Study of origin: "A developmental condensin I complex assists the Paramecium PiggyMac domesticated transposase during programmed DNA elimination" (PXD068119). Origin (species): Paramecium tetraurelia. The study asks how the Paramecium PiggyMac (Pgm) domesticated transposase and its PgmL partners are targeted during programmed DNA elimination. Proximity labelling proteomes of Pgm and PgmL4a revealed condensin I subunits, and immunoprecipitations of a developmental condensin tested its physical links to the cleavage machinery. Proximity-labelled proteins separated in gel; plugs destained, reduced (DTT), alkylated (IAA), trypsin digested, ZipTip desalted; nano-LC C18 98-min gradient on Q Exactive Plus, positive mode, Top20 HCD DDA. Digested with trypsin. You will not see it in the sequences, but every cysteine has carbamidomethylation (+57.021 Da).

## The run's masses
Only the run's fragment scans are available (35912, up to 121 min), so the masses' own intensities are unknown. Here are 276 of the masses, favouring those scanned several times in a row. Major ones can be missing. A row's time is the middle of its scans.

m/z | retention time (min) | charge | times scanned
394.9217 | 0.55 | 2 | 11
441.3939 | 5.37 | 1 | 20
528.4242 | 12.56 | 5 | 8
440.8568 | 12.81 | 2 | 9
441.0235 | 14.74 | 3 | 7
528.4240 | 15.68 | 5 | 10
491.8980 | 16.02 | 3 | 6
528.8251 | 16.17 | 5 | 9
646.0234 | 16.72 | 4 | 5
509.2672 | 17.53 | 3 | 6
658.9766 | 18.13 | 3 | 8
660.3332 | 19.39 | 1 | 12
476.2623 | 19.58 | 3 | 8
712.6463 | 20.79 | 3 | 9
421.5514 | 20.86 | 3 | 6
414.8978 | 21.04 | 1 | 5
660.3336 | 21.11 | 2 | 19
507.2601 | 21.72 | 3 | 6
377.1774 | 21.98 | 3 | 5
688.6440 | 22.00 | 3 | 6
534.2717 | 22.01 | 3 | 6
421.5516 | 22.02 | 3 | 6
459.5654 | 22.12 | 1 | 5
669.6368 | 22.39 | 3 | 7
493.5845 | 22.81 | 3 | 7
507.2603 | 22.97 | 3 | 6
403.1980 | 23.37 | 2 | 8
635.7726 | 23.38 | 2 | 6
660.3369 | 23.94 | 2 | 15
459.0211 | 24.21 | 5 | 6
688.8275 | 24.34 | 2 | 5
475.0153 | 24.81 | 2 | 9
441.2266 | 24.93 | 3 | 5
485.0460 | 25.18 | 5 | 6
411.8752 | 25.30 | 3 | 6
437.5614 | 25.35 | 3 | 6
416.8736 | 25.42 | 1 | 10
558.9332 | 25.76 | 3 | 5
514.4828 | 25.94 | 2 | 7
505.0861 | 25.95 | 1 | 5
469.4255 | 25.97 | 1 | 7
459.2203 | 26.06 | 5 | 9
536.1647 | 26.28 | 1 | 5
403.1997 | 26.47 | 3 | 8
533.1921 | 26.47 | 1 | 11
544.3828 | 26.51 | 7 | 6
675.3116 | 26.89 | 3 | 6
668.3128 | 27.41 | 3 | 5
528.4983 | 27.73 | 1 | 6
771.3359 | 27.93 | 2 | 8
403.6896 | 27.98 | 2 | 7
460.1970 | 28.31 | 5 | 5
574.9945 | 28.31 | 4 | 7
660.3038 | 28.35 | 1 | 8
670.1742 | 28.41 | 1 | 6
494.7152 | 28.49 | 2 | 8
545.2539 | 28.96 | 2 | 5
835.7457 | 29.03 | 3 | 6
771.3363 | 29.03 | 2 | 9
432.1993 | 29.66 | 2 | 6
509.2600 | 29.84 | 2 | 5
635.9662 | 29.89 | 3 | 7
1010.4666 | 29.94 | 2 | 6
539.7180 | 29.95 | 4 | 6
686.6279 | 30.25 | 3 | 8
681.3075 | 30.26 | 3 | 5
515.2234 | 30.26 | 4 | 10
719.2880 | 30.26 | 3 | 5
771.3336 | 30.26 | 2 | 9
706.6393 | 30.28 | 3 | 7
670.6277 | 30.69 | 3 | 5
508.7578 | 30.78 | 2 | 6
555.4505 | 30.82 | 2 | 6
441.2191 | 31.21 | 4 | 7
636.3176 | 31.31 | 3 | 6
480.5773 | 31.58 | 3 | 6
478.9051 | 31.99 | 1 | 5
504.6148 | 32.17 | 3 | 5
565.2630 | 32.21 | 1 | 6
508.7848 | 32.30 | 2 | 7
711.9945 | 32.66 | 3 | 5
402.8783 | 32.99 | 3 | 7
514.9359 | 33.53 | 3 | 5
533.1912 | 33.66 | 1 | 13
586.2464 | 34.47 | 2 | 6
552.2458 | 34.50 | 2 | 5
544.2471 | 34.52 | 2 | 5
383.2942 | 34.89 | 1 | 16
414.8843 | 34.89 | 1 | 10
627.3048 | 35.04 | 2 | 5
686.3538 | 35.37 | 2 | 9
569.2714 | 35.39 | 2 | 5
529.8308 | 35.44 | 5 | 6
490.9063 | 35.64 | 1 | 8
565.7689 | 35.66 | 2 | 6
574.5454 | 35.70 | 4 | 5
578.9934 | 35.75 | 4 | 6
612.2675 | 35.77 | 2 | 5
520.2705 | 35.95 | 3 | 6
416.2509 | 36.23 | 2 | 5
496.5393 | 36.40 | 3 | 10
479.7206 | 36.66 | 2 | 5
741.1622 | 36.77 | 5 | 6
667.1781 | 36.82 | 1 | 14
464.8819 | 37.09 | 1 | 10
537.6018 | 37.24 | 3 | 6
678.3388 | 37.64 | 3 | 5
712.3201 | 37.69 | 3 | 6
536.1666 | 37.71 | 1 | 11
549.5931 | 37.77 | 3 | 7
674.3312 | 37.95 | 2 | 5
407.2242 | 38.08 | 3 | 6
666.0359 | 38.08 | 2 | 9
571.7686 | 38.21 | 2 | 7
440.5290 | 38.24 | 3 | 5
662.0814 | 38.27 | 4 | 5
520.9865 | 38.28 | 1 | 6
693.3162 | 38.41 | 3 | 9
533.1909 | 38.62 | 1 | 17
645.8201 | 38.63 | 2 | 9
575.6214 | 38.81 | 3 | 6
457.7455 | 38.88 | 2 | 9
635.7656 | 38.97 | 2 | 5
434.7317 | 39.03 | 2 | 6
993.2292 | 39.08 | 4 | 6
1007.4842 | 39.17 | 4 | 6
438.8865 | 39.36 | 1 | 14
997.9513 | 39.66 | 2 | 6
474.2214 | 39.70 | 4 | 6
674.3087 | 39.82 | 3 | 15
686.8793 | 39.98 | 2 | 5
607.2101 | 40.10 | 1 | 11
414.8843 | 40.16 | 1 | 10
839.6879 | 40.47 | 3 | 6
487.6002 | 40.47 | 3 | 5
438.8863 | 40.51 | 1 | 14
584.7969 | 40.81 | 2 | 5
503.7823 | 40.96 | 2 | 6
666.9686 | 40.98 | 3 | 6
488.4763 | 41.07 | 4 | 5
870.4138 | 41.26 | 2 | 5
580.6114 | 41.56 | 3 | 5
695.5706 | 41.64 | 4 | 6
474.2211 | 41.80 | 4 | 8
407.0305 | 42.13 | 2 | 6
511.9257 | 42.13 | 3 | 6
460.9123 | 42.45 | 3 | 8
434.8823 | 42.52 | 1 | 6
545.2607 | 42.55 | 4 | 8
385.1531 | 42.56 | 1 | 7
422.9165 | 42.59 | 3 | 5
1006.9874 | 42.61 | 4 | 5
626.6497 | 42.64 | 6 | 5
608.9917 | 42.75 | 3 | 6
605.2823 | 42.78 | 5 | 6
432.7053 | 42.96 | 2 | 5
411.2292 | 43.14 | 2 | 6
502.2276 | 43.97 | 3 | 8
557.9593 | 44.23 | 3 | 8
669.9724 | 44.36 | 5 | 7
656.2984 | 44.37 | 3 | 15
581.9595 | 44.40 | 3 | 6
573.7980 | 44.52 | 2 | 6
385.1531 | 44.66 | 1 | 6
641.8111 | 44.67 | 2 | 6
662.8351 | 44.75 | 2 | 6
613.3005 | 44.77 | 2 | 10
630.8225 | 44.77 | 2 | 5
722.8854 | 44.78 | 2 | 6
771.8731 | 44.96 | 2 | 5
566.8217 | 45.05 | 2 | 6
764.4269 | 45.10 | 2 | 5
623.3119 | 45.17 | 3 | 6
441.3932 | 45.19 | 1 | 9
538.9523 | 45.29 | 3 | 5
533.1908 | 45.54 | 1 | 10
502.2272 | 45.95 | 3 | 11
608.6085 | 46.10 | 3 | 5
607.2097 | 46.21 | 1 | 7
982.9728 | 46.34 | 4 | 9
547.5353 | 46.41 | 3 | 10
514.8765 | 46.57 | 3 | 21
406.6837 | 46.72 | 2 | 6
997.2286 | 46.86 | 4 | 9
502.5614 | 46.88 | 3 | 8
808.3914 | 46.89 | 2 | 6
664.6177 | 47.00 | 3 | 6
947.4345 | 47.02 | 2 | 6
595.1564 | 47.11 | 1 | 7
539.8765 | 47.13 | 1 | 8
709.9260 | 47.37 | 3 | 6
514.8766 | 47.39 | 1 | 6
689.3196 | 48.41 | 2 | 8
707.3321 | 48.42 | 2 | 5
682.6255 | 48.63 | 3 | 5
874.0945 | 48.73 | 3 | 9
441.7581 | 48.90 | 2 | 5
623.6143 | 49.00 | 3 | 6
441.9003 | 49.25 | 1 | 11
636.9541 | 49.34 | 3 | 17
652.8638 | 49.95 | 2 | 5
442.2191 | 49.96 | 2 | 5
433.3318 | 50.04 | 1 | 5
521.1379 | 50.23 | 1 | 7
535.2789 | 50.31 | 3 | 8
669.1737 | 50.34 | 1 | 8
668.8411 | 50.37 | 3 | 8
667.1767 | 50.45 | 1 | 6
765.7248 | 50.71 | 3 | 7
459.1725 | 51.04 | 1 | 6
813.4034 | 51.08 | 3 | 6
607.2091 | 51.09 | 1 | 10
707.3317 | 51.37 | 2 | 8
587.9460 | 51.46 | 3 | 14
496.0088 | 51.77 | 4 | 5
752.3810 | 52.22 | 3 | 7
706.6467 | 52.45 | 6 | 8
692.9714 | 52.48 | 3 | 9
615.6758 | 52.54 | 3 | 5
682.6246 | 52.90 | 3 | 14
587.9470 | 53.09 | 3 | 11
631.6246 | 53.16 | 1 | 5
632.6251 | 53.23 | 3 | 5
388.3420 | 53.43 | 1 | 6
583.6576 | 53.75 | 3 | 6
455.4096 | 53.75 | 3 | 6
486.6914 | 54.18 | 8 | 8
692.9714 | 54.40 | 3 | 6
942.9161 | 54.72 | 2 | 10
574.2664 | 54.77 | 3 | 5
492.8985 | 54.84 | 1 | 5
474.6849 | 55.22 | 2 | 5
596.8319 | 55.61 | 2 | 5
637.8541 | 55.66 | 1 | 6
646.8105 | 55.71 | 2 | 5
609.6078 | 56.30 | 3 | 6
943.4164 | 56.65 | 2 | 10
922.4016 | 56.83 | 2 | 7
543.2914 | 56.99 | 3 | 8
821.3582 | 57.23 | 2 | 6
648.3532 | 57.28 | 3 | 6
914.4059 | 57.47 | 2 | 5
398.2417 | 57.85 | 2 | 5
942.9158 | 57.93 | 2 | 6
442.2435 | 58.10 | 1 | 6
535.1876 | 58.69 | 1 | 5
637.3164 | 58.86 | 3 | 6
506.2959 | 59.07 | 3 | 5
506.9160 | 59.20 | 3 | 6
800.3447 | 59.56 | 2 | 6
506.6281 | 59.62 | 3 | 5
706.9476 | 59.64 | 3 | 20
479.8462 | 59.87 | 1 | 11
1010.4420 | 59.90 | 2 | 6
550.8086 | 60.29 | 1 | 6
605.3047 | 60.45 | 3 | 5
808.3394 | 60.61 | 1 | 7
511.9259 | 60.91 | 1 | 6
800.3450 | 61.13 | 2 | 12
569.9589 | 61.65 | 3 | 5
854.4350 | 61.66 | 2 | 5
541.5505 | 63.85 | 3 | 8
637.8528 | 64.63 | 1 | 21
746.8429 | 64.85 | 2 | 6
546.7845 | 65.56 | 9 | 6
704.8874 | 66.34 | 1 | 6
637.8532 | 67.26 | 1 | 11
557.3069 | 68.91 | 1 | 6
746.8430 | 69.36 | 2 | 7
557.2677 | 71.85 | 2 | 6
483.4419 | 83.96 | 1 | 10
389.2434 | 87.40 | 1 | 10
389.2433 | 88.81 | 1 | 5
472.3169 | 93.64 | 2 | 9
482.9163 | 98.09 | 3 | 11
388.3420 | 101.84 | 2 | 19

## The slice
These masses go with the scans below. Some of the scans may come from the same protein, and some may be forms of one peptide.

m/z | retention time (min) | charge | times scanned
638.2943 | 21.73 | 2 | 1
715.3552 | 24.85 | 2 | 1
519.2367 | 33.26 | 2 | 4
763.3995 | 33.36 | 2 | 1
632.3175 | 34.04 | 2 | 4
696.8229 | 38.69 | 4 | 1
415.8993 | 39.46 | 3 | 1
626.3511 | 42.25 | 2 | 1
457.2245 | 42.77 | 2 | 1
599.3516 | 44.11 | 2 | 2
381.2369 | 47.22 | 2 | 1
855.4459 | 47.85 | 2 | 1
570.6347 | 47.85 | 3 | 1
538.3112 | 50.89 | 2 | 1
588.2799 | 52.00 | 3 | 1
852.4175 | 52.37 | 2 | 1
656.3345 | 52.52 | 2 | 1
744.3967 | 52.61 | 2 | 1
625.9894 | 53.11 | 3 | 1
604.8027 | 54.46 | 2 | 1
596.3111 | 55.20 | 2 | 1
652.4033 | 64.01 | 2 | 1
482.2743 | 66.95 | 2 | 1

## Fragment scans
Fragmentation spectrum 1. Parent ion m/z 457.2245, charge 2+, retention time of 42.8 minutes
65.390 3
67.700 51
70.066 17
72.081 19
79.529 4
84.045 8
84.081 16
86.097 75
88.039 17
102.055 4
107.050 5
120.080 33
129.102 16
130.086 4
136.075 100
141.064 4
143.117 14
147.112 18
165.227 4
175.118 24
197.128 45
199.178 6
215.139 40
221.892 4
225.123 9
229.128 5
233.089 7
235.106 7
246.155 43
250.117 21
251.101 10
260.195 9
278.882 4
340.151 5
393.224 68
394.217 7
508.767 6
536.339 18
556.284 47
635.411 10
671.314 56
Sequences that fit:
#1 ELDYFAR	very high
Source protein: Phosphoglycerate kinase (GSPATT00021618001, Q3SEA0)
Labelled peaks: 84.045 is immonium E-H2O; 86.097 is immonium L/I; 88.039 is immonium D; 102.055 is a1; 120.080 is immonium F; 136.075 is immonium Y; 175.118 is y1; 215.139 is a2; 225.123 is b2-H2O; 229.128 is y2-NH3; 246.155 is y2; 340.151 is b3-H2O; 393.224 is y3; 556.284 is y4; 671.314 is y5

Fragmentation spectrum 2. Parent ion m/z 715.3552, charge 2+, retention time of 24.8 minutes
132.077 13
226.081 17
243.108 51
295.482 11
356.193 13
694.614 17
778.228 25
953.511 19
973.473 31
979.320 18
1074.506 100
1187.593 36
Sequences that fit:
#1 NQITNQQADELR	high
Source protein: Arginine kinase (GSPATT00017139001, A0DIA0)
Labelled peaks: 226.081 is b2-NH3; 243.108 is b2; 356.193 is b3; 973.473 is y8; 1074.506 is y9; 1187.593 is y10

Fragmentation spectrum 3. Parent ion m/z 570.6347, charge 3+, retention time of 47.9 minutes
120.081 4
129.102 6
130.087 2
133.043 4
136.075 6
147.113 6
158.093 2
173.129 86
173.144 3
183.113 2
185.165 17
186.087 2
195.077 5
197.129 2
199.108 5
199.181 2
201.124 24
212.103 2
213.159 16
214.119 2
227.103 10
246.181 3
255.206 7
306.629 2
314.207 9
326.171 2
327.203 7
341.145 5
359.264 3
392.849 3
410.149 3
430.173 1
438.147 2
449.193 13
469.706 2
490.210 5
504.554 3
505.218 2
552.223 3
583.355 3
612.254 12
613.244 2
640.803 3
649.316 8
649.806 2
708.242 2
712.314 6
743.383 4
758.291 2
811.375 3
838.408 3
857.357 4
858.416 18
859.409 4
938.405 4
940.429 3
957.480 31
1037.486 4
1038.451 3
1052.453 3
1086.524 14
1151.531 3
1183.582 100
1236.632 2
Sequences that fit:
#1 SILVNPEVDCSHLVK	very high
Source protein: Pre-mRNA-processing factor 17 (GSPATT00010403001, A0CTQ2)
Labelled peaks: 129.102 is y1-H2O; 130.087 is y1-NH3; 133.043 is immonium C(cam); 147.113 is y1; 173.129 is a2; 183.113 is b2-H2O; 185.165 is internal-LV-CO; 199.108 is internal-PE-CO; 201.124 is b2; 212.103 is internal-NP; 213.159 is internal-LV; 214.119 is internal-VN; 227.103 is internal-PE; 246.181 is y2; 314.207 is b3; 326.171 is internal-PEV; 327.203 is internal-LVN; 341.145 is internal-NPE; 359.264 is y3; 583.355 is y5; 640.803 is y11-NH3²⁺; 649.316 is y11²⁺; 743.383 is y6; 858.416 is y7; 957.480 is y8; 1086.524 is y9; 1183.582 is y10

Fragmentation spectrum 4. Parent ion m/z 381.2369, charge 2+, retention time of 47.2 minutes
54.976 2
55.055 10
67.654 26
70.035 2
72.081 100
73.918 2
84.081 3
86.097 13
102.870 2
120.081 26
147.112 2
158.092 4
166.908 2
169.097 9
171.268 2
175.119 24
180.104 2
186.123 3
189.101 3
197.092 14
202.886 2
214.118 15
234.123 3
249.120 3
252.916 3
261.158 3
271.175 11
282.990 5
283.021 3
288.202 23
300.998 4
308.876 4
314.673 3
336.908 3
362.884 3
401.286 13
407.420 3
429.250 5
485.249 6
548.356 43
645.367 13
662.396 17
Sequences that fit:
#1 GGVFILR	high
Source protein: CHAT domain-containing protein (GSPATT00025061001, A0EAL0)
Labelled peaks: 72.081 is immonium V; 86.097 is immonium L/I; 120.081 is immonium F; 158.092 is y1-NH3; 175.119 is y1; 186.123 is a3; 214.118 is b3; 261.158 is internal-FI; 271.175 is y2-NH3; 288.202 is y2; 401.286 is y3; 548.356 is y4

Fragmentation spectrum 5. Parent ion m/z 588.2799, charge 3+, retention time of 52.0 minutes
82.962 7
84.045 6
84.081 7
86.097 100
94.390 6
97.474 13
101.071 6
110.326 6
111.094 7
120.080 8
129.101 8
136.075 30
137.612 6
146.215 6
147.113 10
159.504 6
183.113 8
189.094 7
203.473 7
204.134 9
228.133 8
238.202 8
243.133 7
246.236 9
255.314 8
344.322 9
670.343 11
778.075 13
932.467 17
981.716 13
Sequences that fit: no confident match

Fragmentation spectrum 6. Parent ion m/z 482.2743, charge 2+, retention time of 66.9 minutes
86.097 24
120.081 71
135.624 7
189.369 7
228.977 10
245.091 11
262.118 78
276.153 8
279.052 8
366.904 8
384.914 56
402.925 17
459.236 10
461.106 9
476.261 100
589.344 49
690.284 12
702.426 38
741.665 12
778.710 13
Sequences that fit:
#1 FNILPGFR	moderate
Source protein: Pre-mRNA-splicing factor CWC26 (GSPATT00003748001, A0E6G6), if the peptide is right
Labelled peaks: 86.097 is immonium L/I; 120.081 is immonium F; 245.091 is b2-NH3; 262.118 is b2; 459.236 is y4-NH3; 476.261 is y4; 589.344 is y5; 702.426 is y6

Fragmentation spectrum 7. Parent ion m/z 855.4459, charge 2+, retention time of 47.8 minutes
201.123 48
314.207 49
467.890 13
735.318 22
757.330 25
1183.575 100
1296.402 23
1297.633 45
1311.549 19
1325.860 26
Same neutral mass as scan 3, in a different charge state and at about the same time. Recurring here: that scan's b2, b3 and y10.
Sequences that fit:
#1 SILVNPEVDCSHLVK	high
Source protein: Pre-mRNA-processing factor 17 (GSPATT00010403001, A0CTQ2)
Labelled peaks: 201.123 is b2; 314.207 is b3; 1183.575 is y10; 1297.633 is y11

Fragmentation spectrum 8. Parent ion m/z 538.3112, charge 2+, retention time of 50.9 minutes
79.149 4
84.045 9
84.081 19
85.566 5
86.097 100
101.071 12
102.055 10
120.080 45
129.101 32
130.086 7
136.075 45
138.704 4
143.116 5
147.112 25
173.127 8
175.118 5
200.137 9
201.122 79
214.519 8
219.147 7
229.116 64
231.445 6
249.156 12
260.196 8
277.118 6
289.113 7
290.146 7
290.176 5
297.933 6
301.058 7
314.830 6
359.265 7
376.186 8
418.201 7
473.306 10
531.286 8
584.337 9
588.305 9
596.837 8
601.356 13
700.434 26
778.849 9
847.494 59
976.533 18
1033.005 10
Sequences that fit:
#1 VEFVQNVLK	very high
Source protein: Maleylacetoacetate isomerase (GSPATT00012005001, A0D086)
Labelled peaks: 84.045 is immonium E-H2O; 84.081 is immonium K-NH3; 86.097 is immonium L/I; 101.071 is immonium Q; 102.055 is immonium E; 120.080 is immonium F; 129.101 is y1-H2O; 130.086 is y1-NH3; 147.112 is y1; 201.122 is a2; 229.116 is b2; 260.196 is y2; 277.118 is internal-EF; 359.265 is y3; 376.186 is b3; 473.306 is y4; 584.337 is y5-NH3; 601.356 is y5; 700.434 is y6; 847.494 is y7; 976.533 is y8

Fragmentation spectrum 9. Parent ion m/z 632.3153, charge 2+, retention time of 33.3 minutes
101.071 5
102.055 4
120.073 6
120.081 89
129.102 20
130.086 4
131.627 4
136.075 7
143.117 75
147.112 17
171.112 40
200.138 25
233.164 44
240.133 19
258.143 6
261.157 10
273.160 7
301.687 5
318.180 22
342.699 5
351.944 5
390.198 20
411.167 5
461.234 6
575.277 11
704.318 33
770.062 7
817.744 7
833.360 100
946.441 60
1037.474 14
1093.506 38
Sequences that fit:
#1 AVFLEENANEK	very high
Source protein: Ubiquitin-like domain-containing protein (GSPATT00008078001, A0CL64)
Labelled peaks: 102.055 is immonium E; 120.081 is immonium F; 129.102 is y1-H2O; 130.086 is y1-NH3; 143.117 is a2; 147.112 is y1; 171.112 is b2; 233.164 is internal-FL-CO; 258.143 is y2-H2O; 261.157 is internal-FL; 318.180 is b3; 390.198 is y3; 461.234 is y4; 575.277 is y5; 704.318 is y6; 833.360 is y7; 946.441 is y8; 1093.506 is y9

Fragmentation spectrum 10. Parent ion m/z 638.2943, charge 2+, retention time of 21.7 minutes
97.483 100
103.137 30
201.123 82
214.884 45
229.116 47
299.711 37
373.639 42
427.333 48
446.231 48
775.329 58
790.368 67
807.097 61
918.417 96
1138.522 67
Sequences that fit:
#1 DIEGASEQEAAR	high
Source protein: FACT complex subunit (GSPATT00021874001, A0E089)
Labelled peaks: 201.123 is a2; 229.116 is b2; 446.231 is y4; 790.368 is y7; 918.417 is y9

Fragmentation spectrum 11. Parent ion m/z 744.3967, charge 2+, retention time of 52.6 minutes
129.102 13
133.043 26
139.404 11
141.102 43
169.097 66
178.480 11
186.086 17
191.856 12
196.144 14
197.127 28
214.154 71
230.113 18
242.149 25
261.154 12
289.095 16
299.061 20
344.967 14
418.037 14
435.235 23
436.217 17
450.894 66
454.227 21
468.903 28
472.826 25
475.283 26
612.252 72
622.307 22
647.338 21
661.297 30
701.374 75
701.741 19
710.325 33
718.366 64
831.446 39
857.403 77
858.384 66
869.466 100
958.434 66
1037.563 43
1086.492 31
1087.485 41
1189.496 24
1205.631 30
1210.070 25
Sequences that fit:
#1 QIQTWIAGDTINK	very high
Source protein: Bromo domain-containing protein (GSPATT00038468001, A0CHU9)
Labelled peaks: 129.102 is y1-H2O; 214.154 is a2; 242.149 is b2; 261.154 is y2; 454.227 is b4-NH3; 475.283 is y4; 647.338 is y6; 718.366 is y7; 831.446 is y8

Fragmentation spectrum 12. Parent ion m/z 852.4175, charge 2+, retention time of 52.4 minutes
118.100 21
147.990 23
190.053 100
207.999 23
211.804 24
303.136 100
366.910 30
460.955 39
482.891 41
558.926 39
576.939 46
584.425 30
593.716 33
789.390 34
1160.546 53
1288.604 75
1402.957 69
Sequences that fit:
#1 (ac)-M(ox)ILQQDLEEDQKR	high
Source protein: Uncharacterized protein (GSPATT00007123001, A0CDP4)
Labelled peaks: 190.053 is b1; 303.136 is b2; 1160.546 is y9; 1288.604 is y10

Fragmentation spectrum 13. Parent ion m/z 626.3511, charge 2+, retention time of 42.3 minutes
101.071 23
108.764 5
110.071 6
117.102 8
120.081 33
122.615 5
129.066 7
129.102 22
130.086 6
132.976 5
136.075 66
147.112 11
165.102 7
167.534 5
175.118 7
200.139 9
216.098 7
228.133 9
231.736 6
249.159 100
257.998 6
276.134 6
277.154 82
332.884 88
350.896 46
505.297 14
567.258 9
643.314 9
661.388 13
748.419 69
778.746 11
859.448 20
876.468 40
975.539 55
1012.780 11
Sequences that fit:
#1 YLVQSGVSSLAK	very high
Source protein: PPM-type phosphatase domain-containing protein (GSPATT00025297001, A0EB96)
Labelled peaks: 101.071 is immonium Q; 129.102 is y1-H2O; 130.086 is y1-NH3; 136.075 is immonium Y; 147.112 is y1; 200.139 is y2-H2O; 216.098 is internal-QS; 228.133 is internal-VQ; 249.159 is a2; 277.154 is b2; 505.297 is y5; 661.388 is y7; 748.419 is y8; 859.448 is y9-NH3; 876.468 is y9; 975.539 is y10

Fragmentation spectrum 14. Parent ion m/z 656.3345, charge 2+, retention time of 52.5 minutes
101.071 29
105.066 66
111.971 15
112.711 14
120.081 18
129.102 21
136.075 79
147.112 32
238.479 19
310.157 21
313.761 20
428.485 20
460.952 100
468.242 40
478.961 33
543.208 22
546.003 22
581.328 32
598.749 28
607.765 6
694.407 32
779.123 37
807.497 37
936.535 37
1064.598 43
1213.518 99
Sequences that fit:
#1 SCQELLLSYAK	very high
Source protein: Uncharacterized protein (GSPATT00022492001, A0E204)
Labelled peaks: 101.071 is immonium Q; 129.102 is y1-H2O; 136.075 is immonium Y; 147.112 is y1; 468.242 is y4; 581.328 is y5; 694.407 is y6; 807.497 is y7; 936.535 is y8; 1064.598 is y9

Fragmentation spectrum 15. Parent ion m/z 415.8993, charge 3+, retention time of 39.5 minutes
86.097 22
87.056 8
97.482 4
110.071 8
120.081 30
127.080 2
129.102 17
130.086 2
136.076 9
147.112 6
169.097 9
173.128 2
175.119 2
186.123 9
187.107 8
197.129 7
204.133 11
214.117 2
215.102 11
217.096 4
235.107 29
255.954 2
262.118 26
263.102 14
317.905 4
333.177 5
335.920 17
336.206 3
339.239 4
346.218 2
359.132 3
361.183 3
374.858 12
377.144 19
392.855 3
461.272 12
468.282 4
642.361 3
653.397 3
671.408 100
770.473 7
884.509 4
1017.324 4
Sequences that fit:
#1 VDFNVPIKEGK	very high
Source protein: Phosphoglycerate kinase (GSPATT00021618001, Q3SEA0)
Labelled peaks: 86.097 is immonium L/I; 87.056 is immonium N; 120.081 is immonium F; 129.102 is y1-H2O; 130.086 is y1-NH3; 147.112 is y1; 186.123 is y2-H2O; 187.107 is a2; 197.129 is internal-VP; 204.133 is y2; 214.117 is internal-NV; 215.102 is b2; 235.107 is internal-DF-CO; 262.118 is internal-FN; 263.102 is internal-DF; 333.177 is y3; 336.206 is y6²⁺; 339.239 is internal-PIK; 361.183 is internal-FNV; 377.144 is internal-DFN; 461.272 is y4; 468.282 is internal-PIKE; 653.397 is y6-H2O; 671.408 is y6; 770.473 is y7; 884.509 is y8

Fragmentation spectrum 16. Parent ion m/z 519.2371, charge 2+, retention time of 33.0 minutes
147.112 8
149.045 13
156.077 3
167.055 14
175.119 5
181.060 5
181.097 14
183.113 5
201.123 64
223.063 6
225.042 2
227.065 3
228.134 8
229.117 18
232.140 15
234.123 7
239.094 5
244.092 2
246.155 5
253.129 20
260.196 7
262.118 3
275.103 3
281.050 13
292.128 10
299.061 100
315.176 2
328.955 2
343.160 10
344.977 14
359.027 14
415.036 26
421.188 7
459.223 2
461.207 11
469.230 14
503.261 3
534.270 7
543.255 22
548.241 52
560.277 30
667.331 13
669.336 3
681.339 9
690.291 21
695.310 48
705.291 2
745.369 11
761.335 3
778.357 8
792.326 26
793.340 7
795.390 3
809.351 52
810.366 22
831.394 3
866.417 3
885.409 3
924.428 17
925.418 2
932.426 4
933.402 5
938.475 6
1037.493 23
Sequences that fit:
#1 DLNFSNDGR	very high
Source protein: Pre-mRNA-processing factor 17 (GSPATT00010403001, A0CTQ2)
Labelled peaks: 175.119 is y1; 201.123 is a2; 229.117 is b2; 232.140 is y2; 343.160 is b3; 461.207 is y4; 548.241 is y5; 695.310 is y6; 792.326 is y7-NH3; 809.351 is y7

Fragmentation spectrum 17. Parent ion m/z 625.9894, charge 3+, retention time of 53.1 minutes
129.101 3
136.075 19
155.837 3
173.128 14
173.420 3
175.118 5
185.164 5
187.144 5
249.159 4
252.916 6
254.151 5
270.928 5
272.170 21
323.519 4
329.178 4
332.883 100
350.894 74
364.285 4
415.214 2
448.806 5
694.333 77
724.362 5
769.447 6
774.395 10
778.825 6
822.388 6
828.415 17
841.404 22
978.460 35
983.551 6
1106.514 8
Sequences that fit:
#1 VTQTINLQHFPYCVR	high
Source protein: Pre-mRNA-processing factor 17 (GSPATT00010403001, A0CTQ2)
Labelled peaks: 136.075 is immonium Y; 173.128 is a2; 175.118 is y1; 329.178 is b3; 694.333 is y5; 774.395 is y12²⁺; 841.404 is y6; 978.460 is y7; 1106.514 is y8

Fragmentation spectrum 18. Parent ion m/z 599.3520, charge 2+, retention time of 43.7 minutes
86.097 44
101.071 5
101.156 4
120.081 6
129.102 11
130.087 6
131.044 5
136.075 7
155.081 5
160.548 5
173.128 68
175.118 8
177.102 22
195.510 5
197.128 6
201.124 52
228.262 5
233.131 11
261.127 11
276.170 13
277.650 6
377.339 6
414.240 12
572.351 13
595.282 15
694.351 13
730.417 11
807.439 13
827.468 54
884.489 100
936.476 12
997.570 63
Sequences that fit:
#1 TVIGPGTGLGVAR	very high
Source protein: Glucokinase (GSPATT00022149001, A0E113)
Labelled peaks: 86.097 is immonium L/I; 155.081 is internal-GP; 173.128 is a2; 175.118 is y1; 201.124 is b2; 414.240 is y9²⁺; 572.351 is y6; 730.417 is y8; 827.468 is y9; 884.489 is y10; 997.570 is y11

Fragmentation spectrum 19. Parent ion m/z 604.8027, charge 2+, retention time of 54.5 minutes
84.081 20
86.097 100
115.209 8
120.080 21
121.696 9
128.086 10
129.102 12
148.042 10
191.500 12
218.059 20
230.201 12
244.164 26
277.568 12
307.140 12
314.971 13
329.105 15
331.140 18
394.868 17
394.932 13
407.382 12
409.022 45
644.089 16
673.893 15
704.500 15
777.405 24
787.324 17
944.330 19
Sequences that fit:
#1 CGLTTLDGFPK	high
Source protein: U2A'/phosphoprotein 32 family A C-terminal domain-containing protein (GSPATT00017824001, A0DKC8)
Labelled peaks: 84.081 is immonium K-NH3; 86.097 is immonium L/I; 120.080 is immonium F; 129.102 is y1-H2O; 218.059 is b2; 244.164 is y2; 331.140 is b3; 777.405 is y7

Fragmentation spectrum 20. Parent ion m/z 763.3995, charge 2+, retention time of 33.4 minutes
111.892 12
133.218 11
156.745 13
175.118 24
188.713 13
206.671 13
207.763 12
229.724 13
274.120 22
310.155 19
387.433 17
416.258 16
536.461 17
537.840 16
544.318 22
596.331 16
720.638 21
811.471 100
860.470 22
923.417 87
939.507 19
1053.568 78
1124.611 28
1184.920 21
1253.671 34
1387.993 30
Sequences that fit:
#1 ICQANQGPIQIQR	very high
Source protein: Ubiquitin-like domain-containing protein (GSPATT00008078001, A0CL64)
Labelled peaks: 175.118 is y1; 274.120 is b2; 416.258 is y3; 544.318 is y4; 811.471 is y7; 1053.568 is y9; 1124.611 is y10

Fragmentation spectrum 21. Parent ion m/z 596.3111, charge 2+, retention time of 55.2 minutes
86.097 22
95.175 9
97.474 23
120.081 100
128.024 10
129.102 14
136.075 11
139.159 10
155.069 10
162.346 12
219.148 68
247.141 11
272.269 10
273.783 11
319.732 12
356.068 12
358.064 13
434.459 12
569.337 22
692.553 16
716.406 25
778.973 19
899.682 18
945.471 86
Sequences that fit:
#1 FVNDFSPIPR	low
Source protein: LamG-like jellyroll fold domain-containing protein (GSPATT00006906001, A0C9Y2), if the peptide is right
Labelled peaks: 86.097 is immonium L/I; 120.081 is immonium F; 219.148 is a2; 247.141 is b2; 569.337 is y5; 716.406 is y6; 945.471 is y8

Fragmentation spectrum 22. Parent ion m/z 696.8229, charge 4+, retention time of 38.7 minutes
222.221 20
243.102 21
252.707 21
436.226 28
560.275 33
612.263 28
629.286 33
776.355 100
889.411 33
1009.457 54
Sequences that fit:
#1 KQEENFVPYM(ox)EQHVSQTEQFGGR	low
Source protein: Pre-mRNA-processing factor 17 (GSPATT00010403001, A0CTQ2), if the peptide is right
Labelled peaks: 436.226 is y4; 612.263 is b5-NH3; 629.286 is b5; 776.355 is b6; 1009.457 is y9

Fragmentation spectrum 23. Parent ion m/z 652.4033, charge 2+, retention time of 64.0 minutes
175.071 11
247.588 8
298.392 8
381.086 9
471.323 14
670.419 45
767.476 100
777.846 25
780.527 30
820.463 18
Sequences that fit:
#1 (pyro)-QGILEPVIPVKK	low
Source protein: G-patch domain-containing protein (GSPATT00028819001, A0BGW7), if the peptide is right
Labelled peaks: 471.323 is y4; 780.527 is y7

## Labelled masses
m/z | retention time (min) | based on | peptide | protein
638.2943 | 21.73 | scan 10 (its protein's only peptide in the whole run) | DIEGASEQEAAR | FACT complex subunit (A0E089) (rests on one peptide)
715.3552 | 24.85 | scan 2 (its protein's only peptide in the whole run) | NQITNQQADELR | Arginine kinase (A0DIA0) (rests on one peptide)
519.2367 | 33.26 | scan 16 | DLNFSNDGR | Pre-mRNA-processing factor 17 (A0CTQ2)
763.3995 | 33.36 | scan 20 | ICQANQGPIQIQR | Ubiquitin-like domain-containing protein (A0CL64)
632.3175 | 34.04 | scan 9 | AVFLEENANEK | Ubiquitin-like domain-containing protein (A0CL64)
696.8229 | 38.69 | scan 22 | KQEENFVPYM(ox)EQHVSQTEQFGGR (uncertain) | Pre-mRNA-processing factor 17 (A0CTQ2), if the peptide is right
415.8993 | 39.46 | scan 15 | VDFNVPIKEGK | Phosphoglycerate kinase (Q3SEA0)
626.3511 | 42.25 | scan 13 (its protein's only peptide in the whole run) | YLVQSGVSSLAK | PPM-type phosphatase domain-containing protein (A0EB96) (rests on one peptide)
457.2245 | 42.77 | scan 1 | ELDYFAR | Phosphoglycerate kinase (Q3SEA0)
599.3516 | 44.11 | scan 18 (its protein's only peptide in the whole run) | TVIGPGTGLGVAR | Glucokinase (A0E113) (rests on one peptide)
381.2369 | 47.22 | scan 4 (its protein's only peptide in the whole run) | GGVFILR | CHAT domain-containing protein (A0EAL0) (rests on one peptide)
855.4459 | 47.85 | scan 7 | SILVNPEVDCSHLVK | Pre-mRNA-processing factor 17 (A0CTQ2)
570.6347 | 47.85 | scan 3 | SILVNPEVDCSHLVK | Pre-mRNA-processing factor 17 (A0CTQ2)
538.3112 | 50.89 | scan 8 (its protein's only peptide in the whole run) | VEFVQNVLK | Maleylacetoacetate isomerase (A0D086) (rests on one peptide)
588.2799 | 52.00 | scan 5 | unassigned | -
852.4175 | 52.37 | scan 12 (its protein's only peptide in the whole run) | (ac)-M(ox)ILQQDLEEDQKR | Uncharacterized protein (A0CDP4) (rests on one peptide)
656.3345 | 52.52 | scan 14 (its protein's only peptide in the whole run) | SCQELLLSYAK | Uncharacterized protein (A0E204) (rests on one peptide)
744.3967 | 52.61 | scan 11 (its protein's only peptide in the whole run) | QIQTWIAGDTINK | Bromo domain-containing protein (A0CHU9) (rests on one peptide)
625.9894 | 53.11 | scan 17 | VTQTINLQHFPYCVR | Pre-mRNA-processing factor 17 (A0CTQ2)
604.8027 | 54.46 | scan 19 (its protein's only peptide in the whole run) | CGLTTLDGFPK | U2A'/phosphoprotein 32 family A C-terminal domain-containing protein (A0DKC8) (rests on one peptide)
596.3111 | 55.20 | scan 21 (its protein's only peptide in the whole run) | FVNDFSPIPR (uncertain) | LamG-like jellyroll fold domain-containing protein (A0C9Y2), if the peptide is right (rests on one peptide)
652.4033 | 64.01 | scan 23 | (pyro)-QGILEPVIPVKK (uncertain) | G-patch domain-containing protein (A0BGW7), if the peptide is right
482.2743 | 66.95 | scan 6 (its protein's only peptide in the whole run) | FNILPGFR (uncertain) | Pre-mRNA-splicing factor CWC26 (A0E6G6), if the peptide is right (rests on one peptide)

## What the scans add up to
- Scans 1 and 15: 2 peptides of Phosphoglycerate kinase (GSPATT00021618001, Q3SEA0). These scans cover residues 24-34 and 192-198 of its 419 residues.
- Scans 3, 7, 16 and 17: 3 peptides of Pre-mRNA-processing factor 17 (GSPATT00010403001, A0CTQ2). These scans cover residues 19-33, 297-305 and 326-340 of its 540 residues. Scan 22 may belong here too.
- Scans 9 and 20: 2 peptides of Ubiquitin-like domain-containing protein (GSPATT00008078001, A0CL64). These scans cover residues 59-71 and 262-272 of its 334 residues.